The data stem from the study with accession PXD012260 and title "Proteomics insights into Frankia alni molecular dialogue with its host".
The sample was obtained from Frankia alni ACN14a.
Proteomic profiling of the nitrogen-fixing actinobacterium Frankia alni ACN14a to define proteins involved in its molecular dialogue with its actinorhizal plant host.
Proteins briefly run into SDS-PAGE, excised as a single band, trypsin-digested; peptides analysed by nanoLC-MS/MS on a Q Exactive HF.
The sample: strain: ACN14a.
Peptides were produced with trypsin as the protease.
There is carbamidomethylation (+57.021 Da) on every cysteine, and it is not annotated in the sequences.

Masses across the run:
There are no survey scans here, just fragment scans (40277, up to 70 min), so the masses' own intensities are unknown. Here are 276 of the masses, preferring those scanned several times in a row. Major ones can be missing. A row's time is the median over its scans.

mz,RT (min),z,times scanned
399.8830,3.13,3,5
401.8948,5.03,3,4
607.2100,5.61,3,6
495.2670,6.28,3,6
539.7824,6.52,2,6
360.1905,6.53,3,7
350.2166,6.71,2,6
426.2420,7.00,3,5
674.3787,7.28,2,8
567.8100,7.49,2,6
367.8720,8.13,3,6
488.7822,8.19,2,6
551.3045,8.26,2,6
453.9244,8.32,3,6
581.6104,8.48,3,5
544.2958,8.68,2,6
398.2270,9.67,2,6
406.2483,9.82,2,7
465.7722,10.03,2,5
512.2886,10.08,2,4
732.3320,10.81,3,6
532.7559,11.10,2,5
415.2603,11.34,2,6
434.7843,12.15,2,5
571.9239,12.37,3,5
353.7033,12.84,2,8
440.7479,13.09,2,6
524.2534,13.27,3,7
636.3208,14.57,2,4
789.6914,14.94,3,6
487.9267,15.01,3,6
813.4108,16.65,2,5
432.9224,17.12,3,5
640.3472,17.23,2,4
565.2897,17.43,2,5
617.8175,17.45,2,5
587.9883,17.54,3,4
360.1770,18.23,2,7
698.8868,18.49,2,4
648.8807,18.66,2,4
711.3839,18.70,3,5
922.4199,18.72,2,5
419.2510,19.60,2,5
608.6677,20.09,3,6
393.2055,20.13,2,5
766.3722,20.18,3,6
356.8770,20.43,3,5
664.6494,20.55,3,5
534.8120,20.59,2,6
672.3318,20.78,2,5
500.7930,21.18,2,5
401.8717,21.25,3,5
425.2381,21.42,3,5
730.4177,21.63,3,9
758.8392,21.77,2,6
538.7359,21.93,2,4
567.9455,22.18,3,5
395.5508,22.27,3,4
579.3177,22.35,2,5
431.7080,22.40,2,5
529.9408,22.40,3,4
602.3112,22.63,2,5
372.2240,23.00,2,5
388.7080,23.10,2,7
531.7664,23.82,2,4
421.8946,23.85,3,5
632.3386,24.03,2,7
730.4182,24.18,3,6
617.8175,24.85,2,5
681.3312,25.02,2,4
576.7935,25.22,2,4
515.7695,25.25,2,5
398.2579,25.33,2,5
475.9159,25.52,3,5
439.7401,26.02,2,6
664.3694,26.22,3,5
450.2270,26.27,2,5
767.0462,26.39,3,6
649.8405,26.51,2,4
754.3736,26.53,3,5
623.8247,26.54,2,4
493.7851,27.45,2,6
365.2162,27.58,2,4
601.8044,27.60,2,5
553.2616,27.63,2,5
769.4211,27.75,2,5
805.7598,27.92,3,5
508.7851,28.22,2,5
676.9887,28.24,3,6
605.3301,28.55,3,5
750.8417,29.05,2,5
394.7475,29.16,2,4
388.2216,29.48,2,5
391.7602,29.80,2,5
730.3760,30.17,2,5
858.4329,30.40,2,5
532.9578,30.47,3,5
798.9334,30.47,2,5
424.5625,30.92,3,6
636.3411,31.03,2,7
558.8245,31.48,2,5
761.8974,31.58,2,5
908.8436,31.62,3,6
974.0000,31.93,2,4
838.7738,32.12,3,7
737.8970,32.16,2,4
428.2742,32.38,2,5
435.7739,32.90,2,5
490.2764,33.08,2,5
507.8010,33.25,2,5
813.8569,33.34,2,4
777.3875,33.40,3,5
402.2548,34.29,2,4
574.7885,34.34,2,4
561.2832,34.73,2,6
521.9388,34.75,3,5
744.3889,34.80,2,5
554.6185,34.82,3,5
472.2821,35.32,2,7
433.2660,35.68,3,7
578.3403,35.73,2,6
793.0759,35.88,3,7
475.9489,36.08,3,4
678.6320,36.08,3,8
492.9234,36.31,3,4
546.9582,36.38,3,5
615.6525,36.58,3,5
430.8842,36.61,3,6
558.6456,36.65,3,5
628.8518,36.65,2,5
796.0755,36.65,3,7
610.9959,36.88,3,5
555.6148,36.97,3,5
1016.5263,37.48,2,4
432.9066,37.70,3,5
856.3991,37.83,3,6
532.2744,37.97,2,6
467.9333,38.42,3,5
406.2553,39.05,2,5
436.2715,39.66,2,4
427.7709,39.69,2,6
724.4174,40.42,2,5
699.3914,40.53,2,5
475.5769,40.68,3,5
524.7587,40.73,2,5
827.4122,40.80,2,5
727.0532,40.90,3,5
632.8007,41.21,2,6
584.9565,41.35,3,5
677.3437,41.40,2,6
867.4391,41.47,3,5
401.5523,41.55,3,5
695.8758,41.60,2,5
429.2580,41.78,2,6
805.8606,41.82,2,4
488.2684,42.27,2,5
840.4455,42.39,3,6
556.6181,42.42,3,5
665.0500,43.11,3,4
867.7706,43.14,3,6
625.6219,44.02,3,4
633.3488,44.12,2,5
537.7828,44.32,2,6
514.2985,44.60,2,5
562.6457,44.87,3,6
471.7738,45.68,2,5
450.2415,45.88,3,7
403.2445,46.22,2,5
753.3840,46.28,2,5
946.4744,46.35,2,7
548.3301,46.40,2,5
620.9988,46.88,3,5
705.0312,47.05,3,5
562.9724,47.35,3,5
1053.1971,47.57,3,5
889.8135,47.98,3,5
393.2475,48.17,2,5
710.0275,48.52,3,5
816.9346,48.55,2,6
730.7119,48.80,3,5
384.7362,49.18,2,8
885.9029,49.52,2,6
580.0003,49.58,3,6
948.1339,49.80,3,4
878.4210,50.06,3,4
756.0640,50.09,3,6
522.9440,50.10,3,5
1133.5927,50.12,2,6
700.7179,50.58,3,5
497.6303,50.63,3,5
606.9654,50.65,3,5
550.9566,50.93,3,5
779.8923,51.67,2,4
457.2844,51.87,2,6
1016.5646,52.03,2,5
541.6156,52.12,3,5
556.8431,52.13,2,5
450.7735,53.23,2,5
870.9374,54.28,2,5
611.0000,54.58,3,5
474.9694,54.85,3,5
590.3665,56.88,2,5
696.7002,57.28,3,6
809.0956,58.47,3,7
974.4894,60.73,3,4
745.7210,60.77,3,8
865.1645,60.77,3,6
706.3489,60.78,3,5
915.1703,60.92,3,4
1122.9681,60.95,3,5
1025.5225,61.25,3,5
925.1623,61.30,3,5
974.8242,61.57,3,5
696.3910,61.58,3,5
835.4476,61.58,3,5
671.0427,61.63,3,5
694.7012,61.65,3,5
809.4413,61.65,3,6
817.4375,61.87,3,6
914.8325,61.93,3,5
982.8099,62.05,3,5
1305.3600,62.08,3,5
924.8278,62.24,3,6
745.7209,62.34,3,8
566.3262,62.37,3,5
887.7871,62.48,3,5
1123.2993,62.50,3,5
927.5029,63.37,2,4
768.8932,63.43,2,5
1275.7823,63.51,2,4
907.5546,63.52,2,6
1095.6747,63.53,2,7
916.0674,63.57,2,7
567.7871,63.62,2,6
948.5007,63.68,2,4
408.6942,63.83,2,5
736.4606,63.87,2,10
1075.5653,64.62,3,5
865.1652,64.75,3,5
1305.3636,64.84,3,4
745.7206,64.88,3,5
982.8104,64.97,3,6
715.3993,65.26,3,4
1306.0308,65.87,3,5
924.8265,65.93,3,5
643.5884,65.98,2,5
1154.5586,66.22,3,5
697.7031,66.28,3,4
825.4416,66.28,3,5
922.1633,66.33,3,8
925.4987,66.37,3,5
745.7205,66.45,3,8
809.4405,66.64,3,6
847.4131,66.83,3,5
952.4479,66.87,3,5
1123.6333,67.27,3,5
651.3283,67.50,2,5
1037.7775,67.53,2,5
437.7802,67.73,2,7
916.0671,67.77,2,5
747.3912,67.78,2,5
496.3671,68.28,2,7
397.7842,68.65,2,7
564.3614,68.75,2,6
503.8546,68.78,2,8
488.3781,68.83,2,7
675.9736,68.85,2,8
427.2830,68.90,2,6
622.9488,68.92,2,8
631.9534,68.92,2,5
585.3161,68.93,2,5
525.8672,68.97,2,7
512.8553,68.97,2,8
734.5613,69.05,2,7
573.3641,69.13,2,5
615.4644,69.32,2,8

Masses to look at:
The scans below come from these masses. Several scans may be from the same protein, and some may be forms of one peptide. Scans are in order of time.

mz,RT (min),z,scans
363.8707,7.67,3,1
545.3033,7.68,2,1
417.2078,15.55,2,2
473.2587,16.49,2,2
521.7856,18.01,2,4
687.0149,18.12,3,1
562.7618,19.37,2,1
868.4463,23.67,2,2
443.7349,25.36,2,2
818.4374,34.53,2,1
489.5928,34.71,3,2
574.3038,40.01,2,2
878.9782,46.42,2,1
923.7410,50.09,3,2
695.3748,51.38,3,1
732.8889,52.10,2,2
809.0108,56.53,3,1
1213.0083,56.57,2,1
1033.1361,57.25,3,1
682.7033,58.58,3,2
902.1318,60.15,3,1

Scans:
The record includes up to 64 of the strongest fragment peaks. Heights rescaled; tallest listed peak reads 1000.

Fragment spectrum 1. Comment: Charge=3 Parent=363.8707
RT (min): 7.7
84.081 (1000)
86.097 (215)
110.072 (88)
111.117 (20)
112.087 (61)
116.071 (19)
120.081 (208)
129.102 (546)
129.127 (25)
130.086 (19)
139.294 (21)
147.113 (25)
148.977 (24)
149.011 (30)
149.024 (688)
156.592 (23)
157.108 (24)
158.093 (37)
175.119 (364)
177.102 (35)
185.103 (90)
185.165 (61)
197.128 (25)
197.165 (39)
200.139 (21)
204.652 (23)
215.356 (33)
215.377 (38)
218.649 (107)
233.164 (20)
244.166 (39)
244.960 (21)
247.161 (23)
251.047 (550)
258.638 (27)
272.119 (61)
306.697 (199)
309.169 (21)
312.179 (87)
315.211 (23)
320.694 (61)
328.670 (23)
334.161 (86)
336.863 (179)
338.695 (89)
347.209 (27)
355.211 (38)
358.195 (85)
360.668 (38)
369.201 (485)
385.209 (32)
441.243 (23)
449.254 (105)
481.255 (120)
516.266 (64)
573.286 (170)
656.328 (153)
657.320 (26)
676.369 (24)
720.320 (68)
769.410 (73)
Candidates, best first: {"KKLM(+15.99)GFGHR": 0.99}
Protein: Citrate synthase (gltA, Q0RUE9)
Matched peaks: 84.081 is K-NH3 immonium | 86.097 is L/I immonium | 110.072 is H immonium | 112.087 is R-NH3 immonium | 120.081 is F immonium | 129.102 is b2++ | 156.592 is y2++ | 157.108 is y1-H2O | 158.093 is y1-NH3 | 175.119 is y1 | 185.103 is y3++ | 258.638 is y4++ | 312.179 is y2 | 358.195 is precursor-NH3+++ | 360.668 is y6++ | 369.201 is y3 | 449.254 is y8-CH4SO++ | 481.255 is y8++ | 516.266 is y4 | 573.286 is y5 | 656.328 is y6-CH4SO | 720.320 is y6 | 769.410 is y7-CH4SO

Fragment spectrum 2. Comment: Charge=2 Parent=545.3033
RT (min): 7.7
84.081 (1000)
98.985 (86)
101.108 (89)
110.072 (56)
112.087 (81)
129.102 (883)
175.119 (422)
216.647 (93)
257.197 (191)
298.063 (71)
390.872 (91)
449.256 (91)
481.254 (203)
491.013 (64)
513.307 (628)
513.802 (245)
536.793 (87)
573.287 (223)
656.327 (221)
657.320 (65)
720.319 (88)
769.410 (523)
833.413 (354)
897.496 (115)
Same neutral mass as scan 1, at another charge and at about the same time. Recurring here: that scan's y1, y5, y6 and y8++.
Candidates, best first: {"KKLM(+15.99)GFGHR": 0.99}
Protein: Citrate synthase (gltA, Q0RUE9)
Matched peaks: 84.081 is K-NH3 immonium | 101.108 is a1 | 110.072 is H immonium | 112.087 is R-NH3 immonium | 175.119 is y1 | 257.197 is b2 | 449.256 is y8-CH4SO++ | 481.254 is y8++ | 513.307 is precursor-CH4SO++ | 536.793 is precursor-NH3++ | 573.287 is y5 | 656.327 is y6-CH4SO | 720.319 is y6 | 769.410 is y7-CH4SO | 833.413 is y7

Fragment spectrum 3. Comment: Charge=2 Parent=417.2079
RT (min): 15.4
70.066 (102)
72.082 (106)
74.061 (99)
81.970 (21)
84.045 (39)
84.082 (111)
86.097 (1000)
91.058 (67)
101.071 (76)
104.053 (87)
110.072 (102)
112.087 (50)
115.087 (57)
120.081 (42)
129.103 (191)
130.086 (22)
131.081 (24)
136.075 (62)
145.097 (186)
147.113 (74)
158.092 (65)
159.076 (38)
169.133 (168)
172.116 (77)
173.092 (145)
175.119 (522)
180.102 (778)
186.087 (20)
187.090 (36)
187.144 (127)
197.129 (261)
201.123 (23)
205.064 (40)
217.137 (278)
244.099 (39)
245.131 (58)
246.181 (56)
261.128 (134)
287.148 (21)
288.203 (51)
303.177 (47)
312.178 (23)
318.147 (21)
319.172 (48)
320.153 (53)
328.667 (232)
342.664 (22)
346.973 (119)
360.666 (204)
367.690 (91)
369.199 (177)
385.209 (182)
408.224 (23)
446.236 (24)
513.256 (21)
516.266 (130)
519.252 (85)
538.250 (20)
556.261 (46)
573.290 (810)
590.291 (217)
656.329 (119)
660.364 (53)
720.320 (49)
Compared with scan 1, this peptide measures about 256.19 Da lighter. The peaks in common include scan 1's y1, y2, y3, y4, y5, y6 and y6++.
Candidates, best first: {"LM(+15.99)GFGHR": 0.99}
Protein: Citrate synthase (gltA, Q0RUE9)
Matched peaks: 86.097 is L/I immonium | 104.053 is M immonium | 110.072 is H immonium | 112.087 is R-NH3 immonium | 120.081 is F immonium | 158.092 is y1-NH3 | 175.119 is y1 | 197.129 is b2-CH4SO | 205.064 is internal M(+15.99)G | 261.128 is b2 | 287.148 is y5++ | 312.178 is y2 | 318.147 is b3 | 328.667 is y6-CH4SO++ | 360.666 is y6++ | 369.199 is y3 | 385.209 is precursor-CH4SO++ | 516.266 is y4 | 556.261 is y5-NH3 | 573.290 is y5 | 656.329 is y6-CH4SO | 720.320 is y6

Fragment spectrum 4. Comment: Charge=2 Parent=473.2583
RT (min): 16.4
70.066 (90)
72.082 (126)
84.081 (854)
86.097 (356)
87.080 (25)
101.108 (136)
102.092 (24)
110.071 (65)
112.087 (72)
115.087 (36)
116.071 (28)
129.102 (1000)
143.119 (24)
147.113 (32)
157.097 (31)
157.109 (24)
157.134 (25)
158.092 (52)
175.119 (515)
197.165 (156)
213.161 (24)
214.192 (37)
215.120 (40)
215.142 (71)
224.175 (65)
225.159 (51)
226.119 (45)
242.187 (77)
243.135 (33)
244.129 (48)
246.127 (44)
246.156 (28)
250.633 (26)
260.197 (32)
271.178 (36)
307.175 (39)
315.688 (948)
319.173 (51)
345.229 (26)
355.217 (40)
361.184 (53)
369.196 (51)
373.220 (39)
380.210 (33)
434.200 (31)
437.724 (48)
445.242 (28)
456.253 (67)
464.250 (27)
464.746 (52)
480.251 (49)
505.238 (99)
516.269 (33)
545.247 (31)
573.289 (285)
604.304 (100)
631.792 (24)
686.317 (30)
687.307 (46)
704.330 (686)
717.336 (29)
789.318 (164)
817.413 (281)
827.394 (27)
Compared with scan 3, this peptide measures about 112.10 Da heavier. The peaks in common include scan 3's y1, y3, y4 and y5.
Candidates, best first: {"KLMGFGHR": 0.99}
Protein: Citrate synthase (gltA, Q0RUE9)
Matched peaks: 84.081 is K-NH3 immonium | 86.097 is L/I immonium | 101.108 is a1 | 110.071 is H immonium | 112.087 is R-NH3 immonium | 157.109 is y1-H2O | 158.092 is y1-NH3 | 175.119 is y1 | 214.192 is a2 | 224.175 is b2-H2O | 225.159 is b2-NH3 | 242.187 is b2 | 345.229 is a3 | 355.217 is b3-H2O | 369.196 is y3 | 464.250 is precursor-H2O++ | 464.746 is precursor-NH3++ | 516.269 is y4 | 573.289 is y5 | 687.307 is y6-NH3 | 704.330 is y6 | 817.413 is y7

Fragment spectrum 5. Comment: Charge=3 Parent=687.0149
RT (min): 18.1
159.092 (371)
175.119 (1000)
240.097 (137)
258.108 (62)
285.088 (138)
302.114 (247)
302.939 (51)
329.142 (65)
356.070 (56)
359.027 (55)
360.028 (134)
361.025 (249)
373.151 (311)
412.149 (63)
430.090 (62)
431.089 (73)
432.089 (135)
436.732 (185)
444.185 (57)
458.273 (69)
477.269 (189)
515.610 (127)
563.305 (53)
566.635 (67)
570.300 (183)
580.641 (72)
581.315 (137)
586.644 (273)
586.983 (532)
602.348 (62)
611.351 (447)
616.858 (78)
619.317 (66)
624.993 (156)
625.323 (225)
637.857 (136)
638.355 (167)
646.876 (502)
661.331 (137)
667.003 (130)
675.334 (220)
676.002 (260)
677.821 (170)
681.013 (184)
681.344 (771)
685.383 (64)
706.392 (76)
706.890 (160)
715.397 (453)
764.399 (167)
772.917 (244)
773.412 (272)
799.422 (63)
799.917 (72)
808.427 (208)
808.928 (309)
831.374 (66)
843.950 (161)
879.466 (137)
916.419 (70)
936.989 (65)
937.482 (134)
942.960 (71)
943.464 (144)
Candidates, best first: {"WDAAADHAGAAAAAPARPGRR": 0.90}
Protein: PhoH-like protein (FRAAL2009, Q0RP75)
Matched peaks: 159.092 is W immonium | 175.119 is y1 | 258.108 is internal DAA | 302.114 is b2 | 373.151 is b3 | 444.185 is b4 | 586.644 is y19+++ | 586.983 is y19+++ isotope | 611.351 is y13++ | 624.993 is y20+++ | 625.323 is y20+++ isotope | 638.355 is y14-NH3++ | 646.876 is y14++ | 681.013 is precursor-H2O+++ | 681.344 is precursor-NH3+++ | 706.890 is y15-NH3++ | 715.397 is y15++ | 764.399 is y16-NH3++ | 772.917 is y16++ | 773.412 is y16++ isotope | 799.422 is y17-H2O++ | 799.917 is y17-NH3++ | 808.427 is y17++ | 808.928 is y17++ isotope | 843.950 is y18++ | 879.466 is y19++ | 936.989 is y20++ | 942.960 is b20++ | 943.464 is b20++ isotope

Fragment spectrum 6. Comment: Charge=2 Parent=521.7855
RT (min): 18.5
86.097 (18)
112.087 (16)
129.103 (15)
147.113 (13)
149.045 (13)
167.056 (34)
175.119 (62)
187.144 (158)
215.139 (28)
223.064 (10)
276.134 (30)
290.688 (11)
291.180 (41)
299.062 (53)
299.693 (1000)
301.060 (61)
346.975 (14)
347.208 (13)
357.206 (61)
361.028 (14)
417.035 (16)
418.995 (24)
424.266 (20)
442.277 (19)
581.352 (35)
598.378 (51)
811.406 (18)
Candidates, best first: {"TIDDPGLRR": 0.99}
Protein: Citrate synthase (gltA, Q0RUE9)
Matched peaks: 86.097 is L/I immonium | 112.087 is R-NH3 immonium | 175.119 is y1 | 187.144 is a2 | 215.139 is b2 | 291.180 is y5-NH3++ | 299.693 is y5++ | 357.206 is y6++ | 424.266 is internal PGLR | 581.352 is y5-NH3 | 598.378 is y5 | 811.406 is y7-NH3

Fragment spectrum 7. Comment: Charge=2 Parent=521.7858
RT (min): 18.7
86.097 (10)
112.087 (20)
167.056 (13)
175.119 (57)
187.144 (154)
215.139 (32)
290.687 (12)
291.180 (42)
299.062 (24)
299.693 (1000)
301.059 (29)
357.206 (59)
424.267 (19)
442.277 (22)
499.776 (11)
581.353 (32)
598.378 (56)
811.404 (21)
Same precursor as scan 6 and at about the same time. The peaks in common include that scan's b2, y1, y5, y5++ and y6++.
Candidates, best first: {"TIDDPGLRR": 0.99}
Protein: Citrate synthase (gltA, Q0RUE9)
Matched peaks: 86.097 is L/I immonium | 112.087 is R-NH3 immonium | 175.119 is y1 | 187.144 is a2 | 215.139 is b2 | 291.180 is y5-NH3++ | 299.693 is y5++ | 357.206 is y6++ | 424.267 is internal PGLR | 581.353 is y5-NH3 | 598.378 is y5 | 811.404 is y7-NH3

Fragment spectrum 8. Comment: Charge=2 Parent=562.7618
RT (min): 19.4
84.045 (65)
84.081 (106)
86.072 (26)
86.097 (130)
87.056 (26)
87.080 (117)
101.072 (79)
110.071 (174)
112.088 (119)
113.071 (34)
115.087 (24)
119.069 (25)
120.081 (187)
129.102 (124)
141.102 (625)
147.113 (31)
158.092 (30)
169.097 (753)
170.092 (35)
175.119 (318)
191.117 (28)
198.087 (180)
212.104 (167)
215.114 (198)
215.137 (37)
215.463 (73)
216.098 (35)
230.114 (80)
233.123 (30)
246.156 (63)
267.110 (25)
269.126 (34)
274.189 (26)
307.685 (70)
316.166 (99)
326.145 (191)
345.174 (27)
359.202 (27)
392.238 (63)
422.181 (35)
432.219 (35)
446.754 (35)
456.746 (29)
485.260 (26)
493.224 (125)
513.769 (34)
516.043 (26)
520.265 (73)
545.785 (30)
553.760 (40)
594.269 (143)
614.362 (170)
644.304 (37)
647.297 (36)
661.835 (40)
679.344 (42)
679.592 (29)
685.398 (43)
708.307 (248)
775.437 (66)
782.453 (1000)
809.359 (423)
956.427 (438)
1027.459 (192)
Candidates, best first: {"PAFTNTASCR": 0.99}
Protein: Citrate synthase (gltA, Q0RUE9)
Matched peaks: 87.056 is N immonium | 112.088 is R-NH3 immonium | 120.081 is F immonium | 141.102 is a2 | 158.092 is y1-NH3 | 169.097 is b2 | 175.119 is y1 | 198.087 is internal TN-H2O | 216.098 is internal TN | 316.166 is b3 | 422.181 is y3 | 493.224 is y4 | 553.760 is precursor-H2O++ | 594.269 is y5 | 708.307 is y6 | 809.359 is y7 | 956.427 is y8 | 1027.459 is y9

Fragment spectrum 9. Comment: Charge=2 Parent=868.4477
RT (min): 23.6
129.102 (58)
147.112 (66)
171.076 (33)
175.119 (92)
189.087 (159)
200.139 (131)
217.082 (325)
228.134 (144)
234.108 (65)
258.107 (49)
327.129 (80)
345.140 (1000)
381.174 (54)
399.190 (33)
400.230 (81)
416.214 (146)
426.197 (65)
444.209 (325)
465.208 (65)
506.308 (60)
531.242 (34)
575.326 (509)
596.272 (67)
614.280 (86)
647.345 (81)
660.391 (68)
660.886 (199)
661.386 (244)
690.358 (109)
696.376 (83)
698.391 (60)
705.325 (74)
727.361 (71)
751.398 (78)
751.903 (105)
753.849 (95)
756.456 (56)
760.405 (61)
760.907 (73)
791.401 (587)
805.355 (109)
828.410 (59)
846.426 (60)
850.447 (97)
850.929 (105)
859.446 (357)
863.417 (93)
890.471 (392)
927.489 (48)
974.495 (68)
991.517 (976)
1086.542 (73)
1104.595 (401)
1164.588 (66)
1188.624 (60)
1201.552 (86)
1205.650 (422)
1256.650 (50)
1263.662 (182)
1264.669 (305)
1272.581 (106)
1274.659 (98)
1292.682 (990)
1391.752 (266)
Candidates, best first: {"SEQVSTLTVTDNRTGK": 0.99}
Protein: Citrate synthase (gltA, Q0RUE9)
Matched peaks: 129.102 is y1-H2O | 147.112 is y1 | 189.087 is a2 | 200.139 is internal QV-CO | 217.082 is b2 | 228.134 is internal QV | 258.107 is internal EQ | 327.129 is b3-H2O | 345.140 is b3 | 416.214 is a4 | 426.197 is b4-H2O | 444.209 is b4 | 531.242 is b5 | 575.326 is y5 | 614.280 is b6-H2O | 690.358 is y6 | 696.376 is y13++ | 727.361 is b7-H2O | 751.398 is y14-H2O++ | 751.903 is y14-H2O++ isotope | 760.405 is y14++ | 760.907 is y14++ isotope | 791.401 is y7 | 828.410 is b8-H2O | 846.426 is b8 | 859.446 is precursor-H2O++ | 890.471 is y8 | 974.495 is y9-NH3 | 991.517 is y9 | 1104.595 is y10 | 1188.624 is y11-NH3 | 1205.650 is y11 | 1274.659 is y12-H2O | 1292.682 is y12 | 1391.752 is y13

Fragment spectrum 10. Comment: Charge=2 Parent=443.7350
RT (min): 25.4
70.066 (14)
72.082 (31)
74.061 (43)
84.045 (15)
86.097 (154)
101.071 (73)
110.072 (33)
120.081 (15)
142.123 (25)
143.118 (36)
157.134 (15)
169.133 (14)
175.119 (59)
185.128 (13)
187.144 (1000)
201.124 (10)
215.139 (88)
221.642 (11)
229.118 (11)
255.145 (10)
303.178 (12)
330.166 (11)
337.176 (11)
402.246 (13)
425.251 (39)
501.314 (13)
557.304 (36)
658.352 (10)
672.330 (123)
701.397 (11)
Against scan 6, the neutral mass is about 156.10 Da lighter. Recurring here: scan 6's b2 and y1. Shifted by that mass, divided by the ion's charge: that scan's y5++ to 221.642 (y4++ here).
Candidates, best first: {"TIDDPGLR": 0.99}
Protein: Citrate synthase (gltA, Q0RUE9)
Matched peaks: 70.066 is P immonium | 74.061 is a1 | 86.097 is L/I immonium | 175.119 is y1 | 187.144 is a2 | 201.124 is internal ID-CO | 215.139 is b2 | 221.642 is y4++ | 229.118 is internal ID | 330.166 is b3 | 425.251 is y4-NH3 | 557.304 is y5 | 672.330 is y6

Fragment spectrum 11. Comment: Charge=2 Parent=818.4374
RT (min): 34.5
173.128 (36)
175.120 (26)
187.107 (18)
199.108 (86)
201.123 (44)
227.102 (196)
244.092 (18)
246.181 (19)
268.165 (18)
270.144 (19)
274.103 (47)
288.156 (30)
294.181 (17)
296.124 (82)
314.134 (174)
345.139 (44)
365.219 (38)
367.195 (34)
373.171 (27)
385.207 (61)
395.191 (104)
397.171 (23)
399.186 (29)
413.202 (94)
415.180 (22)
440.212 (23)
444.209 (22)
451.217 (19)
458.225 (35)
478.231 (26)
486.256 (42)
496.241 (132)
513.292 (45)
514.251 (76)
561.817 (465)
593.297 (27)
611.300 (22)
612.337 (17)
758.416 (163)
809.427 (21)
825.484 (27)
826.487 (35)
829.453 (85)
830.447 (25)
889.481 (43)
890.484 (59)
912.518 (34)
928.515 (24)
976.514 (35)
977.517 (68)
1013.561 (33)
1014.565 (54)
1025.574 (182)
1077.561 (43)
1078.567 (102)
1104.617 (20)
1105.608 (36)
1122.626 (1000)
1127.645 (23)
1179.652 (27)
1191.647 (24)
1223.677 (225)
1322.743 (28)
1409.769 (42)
Candidates, best first: {"PESVTPPVAPAAAATTR": 0.99}
Protein: PhoH-like protein (FRAAL2009, Q0RP75)
Matched peaks: 175.120 is y1 | 187.107 is internal SV | 199.108 is a2 | 227.102 is b2 | 268.165 is internal PVA | 270.144 is internal SVT-H2O | 288.156 is internal SVT | 294.181 is internal PPV | 296.124 is b3-H2O | 314.134 is b3 | 365.219 is internal PPVA | 385.207 is a4 | 395.191 is b4-H2O | 413.202 is b4 | 486.256 is a5 | 496.241 is b5-H2O | 513.292 is y11++ | 514.251 is b5 | 561.817 is y12++ | 593.297 is b6-H2O | 611.300 is b6 | 612.337 is y13++ | 758.416 is y8 | 809.427 is precursor-H2O++ | 829.453 is y9 | 928.515 is y10 | 1025.574 is y11 | 1104.617 is y12-H2O | 1105.608 is y12-NH3 | 1122.626 is y12 | 1223.677 is y13 | 1322.743 is y14 | 1409.769 is y15
Probable co-eluting peptide: VTGDALTSPM(+15.99)QGTIVK (2+, m/z 817.43): 201.123 is b2 | 246.181 is y2 | 373.171 is b4 | 444.209 is b5 | 889.481 is y8 | 976.514 is y9 | 1077.561 is y10

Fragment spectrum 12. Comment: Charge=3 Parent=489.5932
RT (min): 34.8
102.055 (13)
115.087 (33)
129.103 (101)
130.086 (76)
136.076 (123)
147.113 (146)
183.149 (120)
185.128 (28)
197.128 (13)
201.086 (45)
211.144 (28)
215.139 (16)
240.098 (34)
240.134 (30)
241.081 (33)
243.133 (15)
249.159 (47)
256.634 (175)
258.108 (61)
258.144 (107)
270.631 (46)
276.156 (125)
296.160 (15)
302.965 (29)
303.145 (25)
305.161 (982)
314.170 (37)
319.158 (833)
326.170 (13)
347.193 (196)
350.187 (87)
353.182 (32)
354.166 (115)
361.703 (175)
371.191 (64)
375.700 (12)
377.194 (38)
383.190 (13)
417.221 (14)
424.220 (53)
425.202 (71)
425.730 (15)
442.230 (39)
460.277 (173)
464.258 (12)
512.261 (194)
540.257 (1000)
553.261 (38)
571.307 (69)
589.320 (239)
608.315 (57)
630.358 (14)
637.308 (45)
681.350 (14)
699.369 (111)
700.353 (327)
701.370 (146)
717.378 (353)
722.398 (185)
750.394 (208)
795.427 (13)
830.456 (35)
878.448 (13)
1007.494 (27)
Candidates, best first: {"YRGYPIQELAEK": 0.99}
Protein: Citrate synthase (gltA, Q0RUE9)
Matched peaks: 102.055 is E immonium | 129.103 is y1-H2O | 130.086 is y1-NH3 | 136.076 is Y immonium | 147.113 is y1 | 183.149 is internal PI-CO | 185.128 is internal LA | 201.086 is internal AE | 211.144 is internal PI | 215.139 is internal EL-CO | 240.098 is internal QE-H2O | 243.133 is internal EL | 258.108 is internal QE | 258.144 is y2-H2O | 270.631 is b4++ | 276.156 is y2 | 296.160 is internal ELA-H2O | 303.145 is b2-NH3 | 314.170 is internal ELA | 319.158 is b5++ | 347.193 is y3 | 350.187 is y6-H2O++ | 353.182 is internal IQE-H2O | 371.191 is internal IQE | 375.700 is b6++ | 377.194 is b3 | 442.230 is internal QELA | 460.277 is y4 | 464.258 is y8++ | 512.261 is a4 | 540.257 is b4 | 571.307 is y5-H2O | 589.320 is y5 | 637.308 is b5 | 699.369 is y6-H2O | 700.353 is y6-NH3 | 717.378 is y6 | 722.398 is a6 | 750.394 is b6 | 830.456 is y7 | 878.448 is b7 | 1007.494 is b8

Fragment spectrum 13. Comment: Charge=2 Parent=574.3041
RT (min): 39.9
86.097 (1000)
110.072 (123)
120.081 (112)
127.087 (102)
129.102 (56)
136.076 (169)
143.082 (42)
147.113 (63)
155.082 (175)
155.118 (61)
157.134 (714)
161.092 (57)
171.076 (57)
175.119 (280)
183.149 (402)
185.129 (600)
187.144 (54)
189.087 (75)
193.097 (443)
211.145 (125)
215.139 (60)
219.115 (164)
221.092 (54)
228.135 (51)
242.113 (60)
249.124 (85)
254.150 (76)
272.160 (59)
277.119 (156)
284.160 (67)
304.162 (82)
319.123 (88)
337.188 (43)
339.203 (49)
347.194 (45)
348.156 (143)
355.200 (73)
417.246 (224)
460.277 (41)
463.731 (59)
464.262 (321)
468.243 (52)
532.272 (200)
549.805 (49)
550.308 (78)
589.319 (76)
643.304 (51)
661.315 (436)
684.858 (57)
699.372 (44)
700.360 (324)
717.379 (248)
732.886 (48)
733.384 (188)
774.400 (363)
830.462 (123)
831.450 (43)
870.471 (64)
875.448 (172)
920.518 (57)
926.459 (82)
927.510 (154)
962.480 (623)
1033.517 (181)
Relative to scan 12, this peptide measures about 319.16 Da lighter. The peaks in common include scan 12's y1, y3, y4, y5, y6, y7 and y8++. Shifted by that mass: scan 12's b4 to 221.092 (b2 here).
Candidates, best first: {"GYPIQELAEK": 0.99}
Protein: Citrate synthase (gltA, Q0RUE9)
Matched peaks: 86.097 is L/I immonium | 129.102 is y1-H2O | 136.076 is Y immonium | 147.113 is y1 | 193.097 is a2 | 221.092 is b2 | 339.203 is internal PIQ | 347.194 is y3 | 460.277 is y4 | 464.262 is y8++ | 468.243 is internal PIQE | 589.319 is y5 | 699.372 is y6-H2O | 717.379 is y6 | 830.462 is y7 | 927.510 is y8
Probable co-eluting peptide: LASTLEDLER (2+, m/z 573.80): 175.119 is y1 | 185.129 is b2 | 272.160 is b3 | 304.162 is y2 | 417.246 is y3 | 532.272 is y4 | 661.315 is y5 | 774.400 is y6 | 875.448 is y7 | 962.480 is y8 | 1033.517 is y9

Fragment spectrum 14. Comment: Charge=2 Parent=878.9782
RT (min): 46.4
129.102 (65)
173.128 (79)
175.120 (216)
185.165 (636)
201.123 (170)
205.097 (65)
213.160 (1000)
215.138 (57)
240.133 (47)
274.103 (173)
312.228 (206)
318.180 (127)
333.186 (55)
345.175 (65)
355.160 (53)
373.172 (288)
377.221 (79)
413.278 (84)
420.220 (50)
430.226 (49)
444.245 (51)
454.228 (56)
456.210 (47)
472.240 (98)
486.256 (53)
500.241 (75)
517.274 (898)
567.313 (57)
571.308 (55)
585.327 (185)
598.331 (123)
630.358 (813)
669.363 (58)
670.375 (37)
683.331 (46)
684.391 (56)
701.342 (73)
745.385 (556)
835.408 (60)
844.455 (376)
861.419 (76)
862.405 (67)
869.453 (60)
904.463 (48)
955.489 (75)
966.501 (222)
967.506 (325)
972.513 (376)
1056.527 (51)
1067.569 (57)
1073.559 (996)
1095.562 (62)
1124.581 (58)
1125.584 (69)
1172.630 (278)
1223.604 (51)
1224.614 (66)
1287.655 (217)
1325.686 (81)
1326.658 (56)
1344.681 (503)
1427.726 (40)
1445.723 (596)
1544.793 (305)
Candidates, best first: {"IVVTGDVTQVDLPSGTR": 0.99}
Protein: PhoH-like protein (FRAAL2009, Q0RP75)
Matched peaks: 173.128 is internal VT-CO | 175.120 is y1 | 185.165 is a2 | 201.123 is internal VT | 213.160 is b2 | 274.103 is internal TGD | 312.228 is b3 | 333.186 is y3 | 373.172 is internal VTGD | 413.278 is b4 | 420.220 is y4 | 517.274 is y5 | 567.313 is b6-H2O | 585.327 is b6 | 630.358 is y6 | 684.391 is b7 | 745.385 is y7 | 844.455 is y8 | 955.489 is y9-NH3 | 972.513 is y9 | 1056.527 is y10-NH3 | 1073.559 is y10 | 1172.630 is y11 | 1287.655 is y12 | 1326.658 is y13-H2O | 1344.681 is y13 | 1427.726 is y14-H2O | 1445.723 is y14 | 1544.793 is y15

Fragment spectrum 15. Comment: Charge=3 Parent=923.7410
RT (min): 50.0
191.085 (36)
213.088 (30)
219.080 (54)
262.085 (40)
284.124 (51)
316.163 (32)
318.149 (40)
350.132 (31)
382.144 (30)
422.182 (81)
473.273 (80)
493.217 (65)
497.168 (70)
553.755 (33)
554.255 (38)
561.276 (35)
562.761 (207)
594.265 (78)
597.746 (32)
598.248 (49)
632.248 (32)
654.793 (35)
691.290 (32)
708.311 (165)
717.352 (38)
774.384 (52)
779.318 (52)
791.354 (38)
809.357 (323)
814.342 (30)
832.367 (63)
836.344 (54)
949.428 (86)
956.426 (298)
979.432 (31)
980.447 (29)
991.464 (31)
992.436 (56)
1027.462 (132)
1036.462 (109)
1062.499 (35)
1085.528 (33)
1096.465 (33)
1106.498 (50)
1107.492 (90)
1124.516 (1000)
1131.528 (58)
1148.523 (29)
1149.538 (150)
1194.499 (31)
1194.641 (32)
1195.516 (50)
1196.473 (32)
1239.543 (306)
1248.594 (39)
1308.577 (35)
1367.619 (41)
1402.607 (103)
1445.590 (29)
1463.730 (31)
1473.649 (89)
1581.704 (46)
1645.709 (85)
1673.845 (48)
Compared with scan 8, this peptide measures about 1644.69 Da heavier. Shared peaks include scan 8's y3, y4, y5, y6, y7, y8 and y9.
Candidates, best first: {"SIKTGDDDFGLM(+15.99)AYDPAFTNTASCR": 0.99}
Protein: Citrate synthase (gltA, Q0RUE9)
Matched peaks: 191.085 is internal M(+15.99)A-CO | 213.088 is internal DP | 219.080 is internal M(+15.99)A | 284.124 is internal DPA | 316.163 is internal PAF | 318.149 is internal GLM(+15.99) | 350.132 is internal AYD | 382.144 is internal M(+15.99)AY | 422.182 is y3 | 493.217 is y4 | 497.168 is internal M(+15.99)AYD | 553.755 is y10-H2O++ | 554.255 is y10-NH3++ | 562.761 is y10++ | 594.265 is y5 | 691.290 is y6-NH3 | 708.311 is y6 | 791.354 is y7-H2O | 809.357 is y7 | 814.342 is y22+++ | 832.367 is b8 | 956.426 is y8 | 979.432 is b9 | 1027.462 is y9 | 1036.462 is b10 | 1106.498 is y10-H2O | 1107.492 is y10-NH3 | 1124.516 is y10 | 1131.528 is b11-H2O | 1149.538 is b11 | 1239.543 is y11 | 1367.619 is b13 | 1402.607 is y12 | 1473.649 is y13 | 1581.704 is b15-CH4SO | 1645.709 is b15

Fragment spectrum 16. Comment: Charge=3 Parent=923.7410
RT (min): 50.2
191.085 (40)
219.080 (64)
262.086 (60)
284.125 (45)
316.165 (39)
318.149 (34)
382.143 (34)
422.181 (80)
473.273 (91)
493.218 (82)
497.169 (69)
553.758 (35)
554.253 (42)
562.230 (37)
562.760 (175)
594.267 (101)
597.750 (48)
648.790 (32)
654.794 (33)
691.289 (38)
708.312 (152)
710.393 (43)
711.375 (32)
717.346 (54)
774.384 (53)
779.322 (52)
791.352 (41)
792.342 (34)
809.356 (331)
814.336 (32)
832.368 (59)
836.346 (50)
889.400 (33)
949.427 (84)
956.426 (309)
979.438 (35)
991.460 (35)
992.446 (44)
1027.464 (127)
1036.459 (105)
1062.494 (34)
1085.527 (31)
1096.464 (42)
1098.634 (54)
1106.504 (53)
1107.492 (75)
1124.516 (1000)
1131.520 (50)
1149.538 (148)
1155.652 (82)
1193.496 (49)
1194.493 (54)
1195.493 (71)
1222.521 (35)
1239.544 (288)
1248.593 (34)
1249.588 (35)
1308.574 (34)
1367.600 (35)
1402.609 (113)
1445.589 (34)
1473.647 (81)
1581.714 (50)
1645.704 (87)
The same precursor as scan 15 and at about the same time. Recurring here: scan 15's y8, y9, y10, y10++, y11, y12, y13 and y22+++.
Candidates, best first: {"SIKTGDDDFGLM(+15.99)AYDPAFTNTASCR": 0.99}
Protein: Citrate synthase (gltA, Q0RUE9)
Matched peaks: 191.085 is internal M(+15.99)A-CO | 219.080 is internal M(+15.99)A | 284.125 is internal DPA | 316.165 is internal PAF | 318.149 is internal GLM(+15.99) | 382.143 is internal M(+15.99)AY | 422.181 is y3 | 493.218 is y4 | 497.169 is internal M(+15.99)AYD | 553.758 is y10-H2O++ | 554.253 is y10-NH3++ | 562.760 is y10++ | 594.267 is y5 | 648.790 is b12++ | 691.289 is y6-NH3 | 708.312 is y6 | 717.346 is b7 | 791.352 is y7-H2O | 809.356 is y7 | 814.336 is y22+++ | 832.368 is b8 | 956.426 is y8 | 979.438 is b9 | 1027.464 is y9 | 1036.459 is b10 | 1106.504 is y10-H2O | 1107.492 is y10-NH3 | 1124.516 is y10 | 1149.538 is b11 | 1222.521 is y11-NH3 | 1239.544 is y11 | 1402.609 is y12 | 1473.647 is y13 | 1581.714 is b15-CH4SO | 1645.704 is b15

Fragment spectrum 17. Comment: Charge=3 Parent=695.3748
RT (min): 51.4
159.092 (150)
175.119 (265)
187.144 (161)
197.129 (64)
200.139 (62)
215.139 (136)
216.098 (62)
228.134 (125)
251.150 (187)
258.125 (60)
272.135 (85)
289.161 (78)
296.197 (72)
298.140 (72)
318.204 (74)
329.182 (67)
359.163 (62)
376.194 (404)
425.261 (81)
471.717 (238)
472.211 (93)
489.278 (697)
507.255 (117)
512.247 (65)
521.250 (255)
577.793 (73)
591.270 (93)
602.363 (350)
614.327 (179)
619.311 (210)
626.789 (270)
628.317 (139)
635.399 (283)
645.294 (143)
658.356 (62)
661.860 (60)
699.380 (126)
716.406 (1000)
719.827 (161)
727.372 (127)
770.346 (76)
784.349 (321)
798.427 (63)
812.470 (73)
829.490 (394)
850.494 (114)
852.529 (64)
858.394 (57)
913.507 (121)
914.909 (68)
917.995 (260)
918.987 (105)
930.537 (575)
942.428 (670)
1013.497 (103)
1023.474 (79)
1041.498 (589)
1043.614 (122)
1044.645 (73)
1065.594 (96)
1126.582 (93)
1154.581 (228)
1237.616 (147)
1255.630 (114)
Candidates, best first: {"SGSQERPAEVLTLNILSNR": 0.99}
Protein: PhoH-like protein (FRAAL2009, Q0RP75)
Matched peaks: 175.119 is y1 | 187.144 is internal LT-CO | 197.129 is internal LT-H2O | 200.139 is internal LN-CO | 215.139 is internal LT | 216.098 is internal SQ | 228.134 is internal LN | 272.135 is y2-NH3 | 289.161 is y2 | 298.140 is internal PAE | 329.182 is internal TLN | 376.194 is y3 | 471.717 is b9++ | 489.278 is y4 | 512.247 is b10-H2O++ | 521.250 is b10++ | 577.793 is b11++ | 602.363 is y5 | 619.311 is b12-H2O++ | 628.317 is b12++ | 645.294 is b6 | 699.380 is y6-NH3 | 716.406 is y6 | 798.427 is b15++ | 812.470 is y7-NH3 | 829.490 is y7 | 913.507 is y8-NH3 | 930.537 is y8 | 942.428 is b9 | 1013.497 is a10 | 1041.498 is b10 | 1043.614 is y9 | 1126.582 is a11 | 1154.581 is b11 | 1237.616 is b12-H2O | 1255.630 is b12

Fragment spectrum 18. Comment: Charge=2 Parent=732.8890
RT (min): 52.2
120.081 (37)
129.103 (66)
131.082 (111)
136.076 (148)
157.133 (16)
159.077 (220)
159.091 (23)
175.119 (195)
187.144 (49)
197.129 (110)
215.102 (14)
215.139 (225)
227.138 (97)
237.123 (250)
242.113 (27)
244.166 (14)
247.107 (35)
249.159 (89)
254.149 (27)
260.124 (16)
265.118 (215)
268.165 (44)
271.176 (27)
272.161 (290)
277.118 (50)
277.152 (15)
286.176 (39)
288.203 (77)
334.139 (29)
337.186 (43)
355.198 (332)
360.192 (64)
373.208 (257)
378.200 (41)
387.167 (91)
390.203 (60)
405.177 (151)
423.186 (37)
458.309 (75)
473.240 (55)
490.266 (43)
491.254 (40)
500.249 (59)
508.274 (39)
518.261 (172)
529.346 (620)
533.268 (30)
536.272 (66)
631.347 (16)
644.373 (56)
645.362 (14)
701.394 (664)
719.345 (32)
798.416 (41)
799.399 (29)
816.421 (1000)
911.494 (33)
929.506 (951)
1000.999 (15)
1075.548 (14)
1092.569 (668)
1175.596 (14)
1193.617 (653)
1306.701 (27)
Candidates, best first: {"SAITYIDGDAGILR": 0.99}
Protein: Citrate synthase (gltA, Q0RUE9)
Matched peaks: 131.082 is a2 | 136.076 is Y immonium | 159.077 is b2 | 175.119 is y1 | 187.144 is internal IT-CO | 197.129 is internal IT-H2O | 215.139 is internal IT | 237.123 is internal TY-CO | 244.166 is a3 | 247.107 is internal TY-H2O | 249.159 is internal YI-CO | 254.149 is b3-H2O | 265.118 is internal TY | 268.165 is internal AIT-H2O | 271.176 is y2-NH3 | 272.161 is b3 | 277.152 is internal YI | 286.176 is internal AIT | 288.203 is y2 | 355.198 is b4-H2O | 360.192 is internal ITY-H2O | 373.208 is b4 | 378.200 is internal ITY | 458.309 is y4 | 508.274 is a5 | 518.261 is b5-H2O | 529.346 is y5 | 536.272 is b5 | 631.347 is b6-H2O | 644.373 is y6 | 701.394 is y7 | 798.416 is y8-H2O | 799.399 is y8-NH3 | 816.421 is y8 | 911.494 is y9-H2O | 929.506 is y9 | 1075.548 is y10-NH3 | 1092.569 is y10 | 1175.596 is y11-H2O | 1193.617 is y11 | 1306.701 is y12

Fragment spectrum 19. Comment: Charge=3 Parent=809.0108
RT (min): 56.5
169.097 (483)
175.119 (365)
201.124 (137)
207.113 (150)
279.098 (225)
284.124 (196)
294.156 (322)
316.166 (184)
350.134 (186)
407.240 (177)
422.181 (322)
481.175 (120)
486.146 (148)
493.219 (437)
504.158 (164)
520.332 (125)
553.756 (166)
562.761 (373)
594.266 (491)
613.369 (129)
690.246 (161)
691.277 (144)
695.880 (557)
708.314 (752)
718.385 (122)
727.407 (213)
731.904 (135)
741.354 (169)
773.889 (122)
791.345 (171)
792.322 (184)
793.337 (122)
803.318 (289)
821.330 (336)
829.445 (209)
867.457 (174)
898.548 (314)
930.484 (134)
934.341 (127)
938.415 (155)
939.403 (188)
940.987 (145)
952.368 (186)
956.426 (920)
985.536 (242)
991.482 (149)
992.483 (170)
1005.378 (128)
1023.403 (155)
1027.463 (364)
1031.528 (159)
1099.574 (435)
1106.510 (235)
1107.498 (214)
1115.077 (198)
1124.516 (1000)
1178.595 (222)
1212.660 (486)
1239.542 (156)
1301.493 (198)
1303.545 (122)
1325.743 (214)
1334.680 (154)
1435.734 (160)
Compared with scan 8, this peptide measures about 1300.50 Da heavier. The peaks in common include that scan's y1, y3, y4, y5, y6, y8 and y9.
Candidates, best first: {"TGDDDFGLMAYDPAFTNTASCR": 0.99}
Protein: Citrate synthase (gltA, Q0RUE9)
Matched peaks: 169.097 is internal PA | 175.119 is y1 | 279.098 is internal YD | 284.124 is internal DPA | 316.166 is internal PAF | 350.134 is internal AYD | 422.181 is y3 | 481.175 is internal MAYD | 486.146 is b5-H2O | 493.219 is y4 | 504.158 is b5 | 553.756 is y10-H2O++ | 562.761 is y10++ | 594.266 is y5 | 691.277 is y6-NH3 | 708.314 is y6 | 791.345 is y7-H2O | 793.337 is a8 | 821.330 is b8 | 938.415 is y8-H2O | 939.403 is y8-NH3 | 952.368 is b9 | 956.426 is y8 | 1023.403 is b10 | 1027.463 is y9 | 1106.510 is y10-H2O | 1107.498 is y10-NH3 | 1124.516 is y10 | 1239.542 is y11 | 1301.493 is b12

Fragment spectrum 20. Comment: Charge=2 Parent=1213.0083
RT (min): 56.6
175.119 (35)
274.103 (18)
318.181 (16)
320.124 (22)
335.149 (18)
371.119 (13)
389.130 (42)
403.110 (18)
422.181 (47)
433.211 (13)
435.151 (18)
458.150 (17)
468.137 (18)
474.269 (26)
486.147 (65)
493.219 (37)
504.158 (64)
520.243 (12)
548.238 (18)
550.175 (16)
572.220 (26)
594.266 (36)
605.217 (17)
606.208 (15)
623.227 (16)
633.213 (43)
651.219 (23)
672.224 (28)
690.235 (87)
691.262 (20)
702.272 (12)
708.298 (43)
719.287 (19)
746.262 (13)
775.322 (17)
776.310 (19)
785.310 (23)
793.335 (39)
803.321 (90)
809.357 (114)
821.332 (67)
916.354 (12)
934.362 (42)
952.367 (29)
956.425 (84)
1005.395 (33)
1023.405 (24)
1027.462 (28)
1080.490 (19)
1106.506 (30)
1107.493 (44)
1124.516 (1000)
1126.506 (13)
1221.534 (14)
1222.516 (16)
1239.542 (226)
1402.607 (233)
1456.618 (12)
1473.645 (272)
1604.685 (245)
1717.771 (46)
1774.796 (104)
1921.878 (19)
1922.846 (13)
Same neutral mass as scan 19, at another charge and at about the same time. Recurring here: scan 19's y1, y3, y4, y5, y8, y9, y10 and y11.
Candidates, best first: {"TGDDDFGLMAYDPAFTNTASCR": 0.99}
Protein: Citrate synthase (gltA, Q0RUE9)
Matched peaks: 175.119 is y1 | 274.103 is b3 | 318.181 is internal FGL | 320.124 is internal DFG | 335.149 is y2 | 371.119 is b4-H2O | 389.130 is b4 | 403.110 is internal GDDD | 422.181 is y3 | 433.211 is internal DFGL | 435.151 is internal DDFG | 486.147 is b5-H2O | 493.219 is y4 | 504.158 is b5 | 594.266 is y5 | 633.213 is b6-H2O | 690.235 is b7-H2O | 793.335 is a8 | 803.321 is b8-H2O | 809.357 is y7 | 821.332 is b8 | 934.362 is b9-H2O | 952.367 is b9 | 956.425 is y8 | 1005.395 is b10-H2O | 1023.405 is b10 | 1027.462 is y9 | 1106.506 is y10-H2O | 1107.493 is y10-NH3 | 1124.516 is y10 | 1221.534 is y11-H2O | 1222.516 is y11-NH3 | 1239.542 is y11 | 1402.607 is y12 | 1456.618 is y13-NH3 | 1473.645 is y13 | 1604.685 is y14 | 1717.771 is y15 | 1774.796 is y16

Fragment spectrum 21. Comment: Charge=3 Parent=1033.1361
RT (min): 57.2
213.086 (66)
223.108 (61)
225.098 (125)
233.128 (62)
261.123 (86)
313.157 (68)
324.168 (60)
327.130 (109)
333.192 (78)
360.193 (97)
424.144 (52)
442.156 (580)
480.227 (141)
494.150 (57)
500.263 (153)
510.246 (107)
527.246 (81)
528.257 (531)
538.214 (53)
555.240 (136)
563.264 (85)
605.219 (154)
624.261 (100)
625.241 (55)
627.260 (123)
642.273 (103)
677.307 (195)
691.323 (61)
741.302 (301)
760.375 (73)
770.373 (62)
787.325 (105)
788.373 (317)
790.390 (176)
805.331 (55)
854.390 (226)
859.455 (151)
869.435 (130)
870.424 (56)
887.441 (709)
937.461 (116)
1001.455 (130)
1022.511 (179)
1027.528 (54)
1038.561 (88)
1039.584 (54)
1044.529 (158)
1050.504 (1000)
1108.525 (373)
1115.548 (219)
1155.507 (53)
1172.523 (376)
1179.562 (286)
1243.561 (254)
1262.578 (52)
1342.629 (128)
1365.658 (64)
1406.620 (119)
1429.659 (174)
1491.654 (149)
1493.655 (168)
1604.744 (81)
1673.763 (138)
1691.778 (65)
Candidates, best first: {"HSVGFPYVYPDNDLSYAGNFLNM(+15.99)M(+15.99)WK": 0.99}
Protein: Citrate synthase (gltA, Q0RUE9)
Matched peaks: 213.086 is internal PD | 225.098 is b2 | 233.128 is internal PY-CO | 261.123 is internal PY | 313.157 is b6++ | 324.168 is b3 | 327.130 is internal PDN | 333.192 is y2 | 360.193 is internal PYV | 442.156 is internal PDND | 480.227 is y3 | 500.263 is a5 | 510.246 is b5-H2O | 528.257 is b5 | 555.240 is internal PDNDL | 563.264 is y4-CH4SO | 627.260 is y4 | 642.273 is internal PDNDLS | 677.307 is y5-CH4SO | 741.302 is y5 | 760.375 is a7 | 788.373 is b7 | 790.390 is y6-CH4SO | 854.390 is y6 | 869.435 is b8-H2O | 887.441 is b8 | 937.461 is y7-CH4SO | 1001.455 is y7 | 1022.511 is a9 | 1050.504 is b9 | 1108.525 is y9-CH4SO | 1155.507 is y19++ | 1172.523 is y9 | 1179.562 is y10-CH4SO | 1243.561 is y10 | 1262.578 is b11 | 1342.629 is y11-CH4SO | 1406.620 is y11 | 1429.659 is y12-CH4SO | 1491.654 is b13 | 1493.655 is y12 | 1604.744 is b14 | 1673.763 is b15-H2O | 1691.778 is b15

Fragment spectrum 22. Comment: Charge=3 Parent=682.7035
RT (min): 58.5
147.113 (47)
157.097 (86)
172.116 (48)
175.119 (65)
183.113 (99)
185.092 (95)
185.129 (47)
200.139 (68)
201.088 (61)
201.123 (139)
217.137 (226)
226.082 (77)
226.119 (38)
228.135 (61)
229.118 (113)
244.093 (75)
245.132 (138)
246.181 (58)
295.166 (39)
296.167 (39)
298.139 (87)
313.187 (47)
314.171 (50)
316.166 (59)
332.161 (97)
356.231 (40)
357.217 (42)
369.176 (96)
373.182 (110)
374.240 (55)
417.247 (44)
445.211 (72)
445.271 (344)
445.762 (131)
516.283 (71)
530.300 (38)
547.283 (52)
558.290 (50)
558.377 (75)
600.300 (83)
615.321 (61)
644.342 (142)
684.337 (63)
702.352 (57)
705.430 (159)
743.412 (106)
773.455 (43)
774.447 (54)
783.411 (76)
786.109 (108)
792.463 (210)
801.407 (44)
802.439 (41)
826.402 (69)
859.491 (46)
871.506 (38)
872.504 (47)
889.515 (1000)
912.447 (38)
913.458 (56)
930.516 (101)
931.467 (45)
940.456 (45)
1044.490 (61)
Candidates, best first: {"MLAEIGSVENIPSFIAQVK": 0.99}
Protein: Citrate synthase (gltA, Q0RUE9)
Matched peaks: 147.113 is y1 | 157.097 is internal PS-CO | 185.092 is internal PS | 185.129 is internal LA | 200.139 is internal NI-CO | 201.088 is internal AE | 201.123 is internal VE-CO | 217.137 is a2 | 226.082 is internal EN-H2O | 228.135 is internal NI | 229.118 is internal VE | 244.093 is internal EN | 245.132 is b2 | 246.181 is y2 | 313.187 is internal IAQ | 314.171 is internal LAE | 316.166 is b3 | 332.161 is internal PSF | 356.231 is y3-H2O | 357.217 is y3-NH3 | 374.240 is y3 | 445.211 is b4 | 445.271 is y4 | 516.283 is internal PSFIA | 530.300 is a5 | 558.290 is b5 | 615.321 is b6 | 644.342 is internal PSFIAQ | 684.337 is b7-H2O | 702.352 is b7 | 705.430 is y6 | 774.447 is y7-H2O | 783.411 is b8-H2O | 792.463 is y7 | 801.407 is b8 | 871.506 is y8-H2O | 872.504 is y8-NH3 | 889.515 is y8 | 912.447 is b9-H2O | 1044.490 is b10

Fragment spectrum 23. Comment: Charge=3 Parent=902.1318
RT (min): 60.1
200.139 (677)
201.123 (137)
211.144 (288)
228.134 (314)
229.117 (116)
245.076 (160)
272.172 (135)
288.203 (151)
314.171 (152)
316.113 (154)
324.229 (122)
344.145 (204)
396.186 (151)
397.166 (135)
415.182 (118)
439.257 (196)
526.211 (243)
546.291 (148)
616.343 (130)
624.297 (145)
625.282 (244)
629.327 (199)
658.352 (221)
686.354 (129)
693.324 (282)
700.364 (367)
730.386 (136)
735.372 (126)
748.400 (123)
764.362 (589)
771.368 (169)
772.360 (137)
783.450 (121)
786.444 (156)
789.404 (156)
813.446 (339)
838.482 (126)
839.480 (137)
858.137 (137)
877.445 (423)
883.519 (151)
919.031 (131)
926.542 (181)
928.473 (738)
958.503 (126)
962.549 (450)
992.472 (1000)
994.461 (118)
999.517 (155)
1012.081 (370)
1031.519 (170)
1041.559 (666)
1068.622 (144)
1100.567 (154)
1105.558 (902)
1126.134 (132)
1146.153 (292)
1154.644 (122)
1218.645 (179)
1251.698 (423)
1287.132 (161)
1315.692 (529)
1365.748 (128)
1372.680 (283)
Candidates, best first: {"QVADEVFKVTGTNPLLDLAM(+15.99)ELER": 0.90}
Protein: Citrate synthase (gltA, Q0RUE9)
Matched peaks: 200.139 is a2 | 201.123 is internal VT | 211.144 is internal PL | 228.134 is b2 | 229.117 is internal EV | 245.076 is internal DE | 316.113 is internal ADE | 324.229 is internal PLL | 344.145 is internal DEV | 396.186 is b4-H2O | 415.182 is internal VADE | 439.257 is internal PLLD | 526.211 is b5-NH3 | 546.291 is y4 | 624.297 is b6-H2O | 625.282 is b6-NH3 | 629.327 is b12-H2O++ | 658.352 is y11++ | 686.354 is b13-H2O++ | 693.324 is y5 | 700.364 is y6-CH4SO | 735.372 is b14-NH3++ | 764.362 is y6 | 771.368 is b7-H2O | 813.446 is y7-CH4SO | 877.445 is y7 | 928.473 is y8-CH4SO | 958.503 is y17++ | 992.472 is y8 | 999.517 is b9-NH3 | 1041.559 is y9-CH4SO | 1100.567 is b10-NH3 | 1105.558 is y9 | 1154.644 is y10-CH4SO | 1218.645 is y10 | 1251.698 is y11-CH4SO | 1315.692 is y11 | 1372.680 is b13-NH3

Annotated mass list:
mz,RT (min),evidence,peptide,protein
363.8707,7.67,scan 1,KKLM(+15.99)GFGHR,gltA
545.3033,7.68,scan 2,KKLM(+15.99)GFGHR,gltA
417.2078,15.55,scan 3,LM(+15.99)GFGHR,gltA
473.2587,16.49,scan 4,KLMGFGHR,gltA
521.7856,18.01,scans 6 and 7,TIDDPGLRR,gltA
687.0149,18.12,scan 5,WDAAADHAGAAAAAPARPGRR,PhoH-like protein (Q0RP75)
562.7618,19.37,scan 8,PAFTNTASCR,gltA
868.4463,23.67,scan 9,SEQVSTLTVTDNRTGK,gltA
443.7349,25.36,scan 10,TIDDPGLR,gltA
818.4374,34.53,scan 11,PESVTPPVAPAAAATTR,PhoH-like protein (Q0RP75)
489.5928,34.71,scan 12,YRGYPIQELAEK,gltA
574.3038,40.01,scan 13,GYPIQELAEK,gltA
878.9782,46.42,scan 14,IVVTGDVTQVDLPSGTR,PhoH-like protein (Q0RP75)
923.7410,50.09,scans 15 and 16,SIKTGDDDFGLM(+15.99)AYDPAFTNTASCR,gltA
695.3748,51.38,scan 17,SGSQERPAEVLTLNILSNR,PhoH-like protein (Q0RP75)
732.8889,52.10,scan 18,SAITYIDGDAGILR,gltA
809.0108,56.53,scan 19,TGDDDFGLMAYDPAFTNTASCR,gltA
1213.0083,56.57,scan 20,TGDDDFGLMAYDPAFTNTASCR,gltA
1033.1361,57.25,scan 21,HSVGFPYVYPDNDLSYAGNFLNM(+15.99)M(+15.99)WK,gltA
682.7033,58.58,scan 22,MLAEIGSVENIPSFIAQVK,gltA
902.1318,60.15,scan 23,QVADEVFKVTGTNPLLDLAM(+15.99)ELER,gltA

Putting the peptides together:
- Scans 1, 2, 3, 4, 6, 7, 8, 9, 10, 12, 13, 15, 16, 18, 19, 20, 21, 22 and 23: 15 peptides of Citrate synthase (gltA, Q0RUE9). These scans cover residues 2-17, 35-85, 156-164, 184-209, 280-298, 302-310 and 324-347 of its 455 residues.
- Scans 5, 11, 14 and 17: 4 peptides of PhoH-like protein (FRAAL2009, Q0RP75). These scans cover residues 2-18, 99-117, 268-284 and 326-346 of its 349 residues.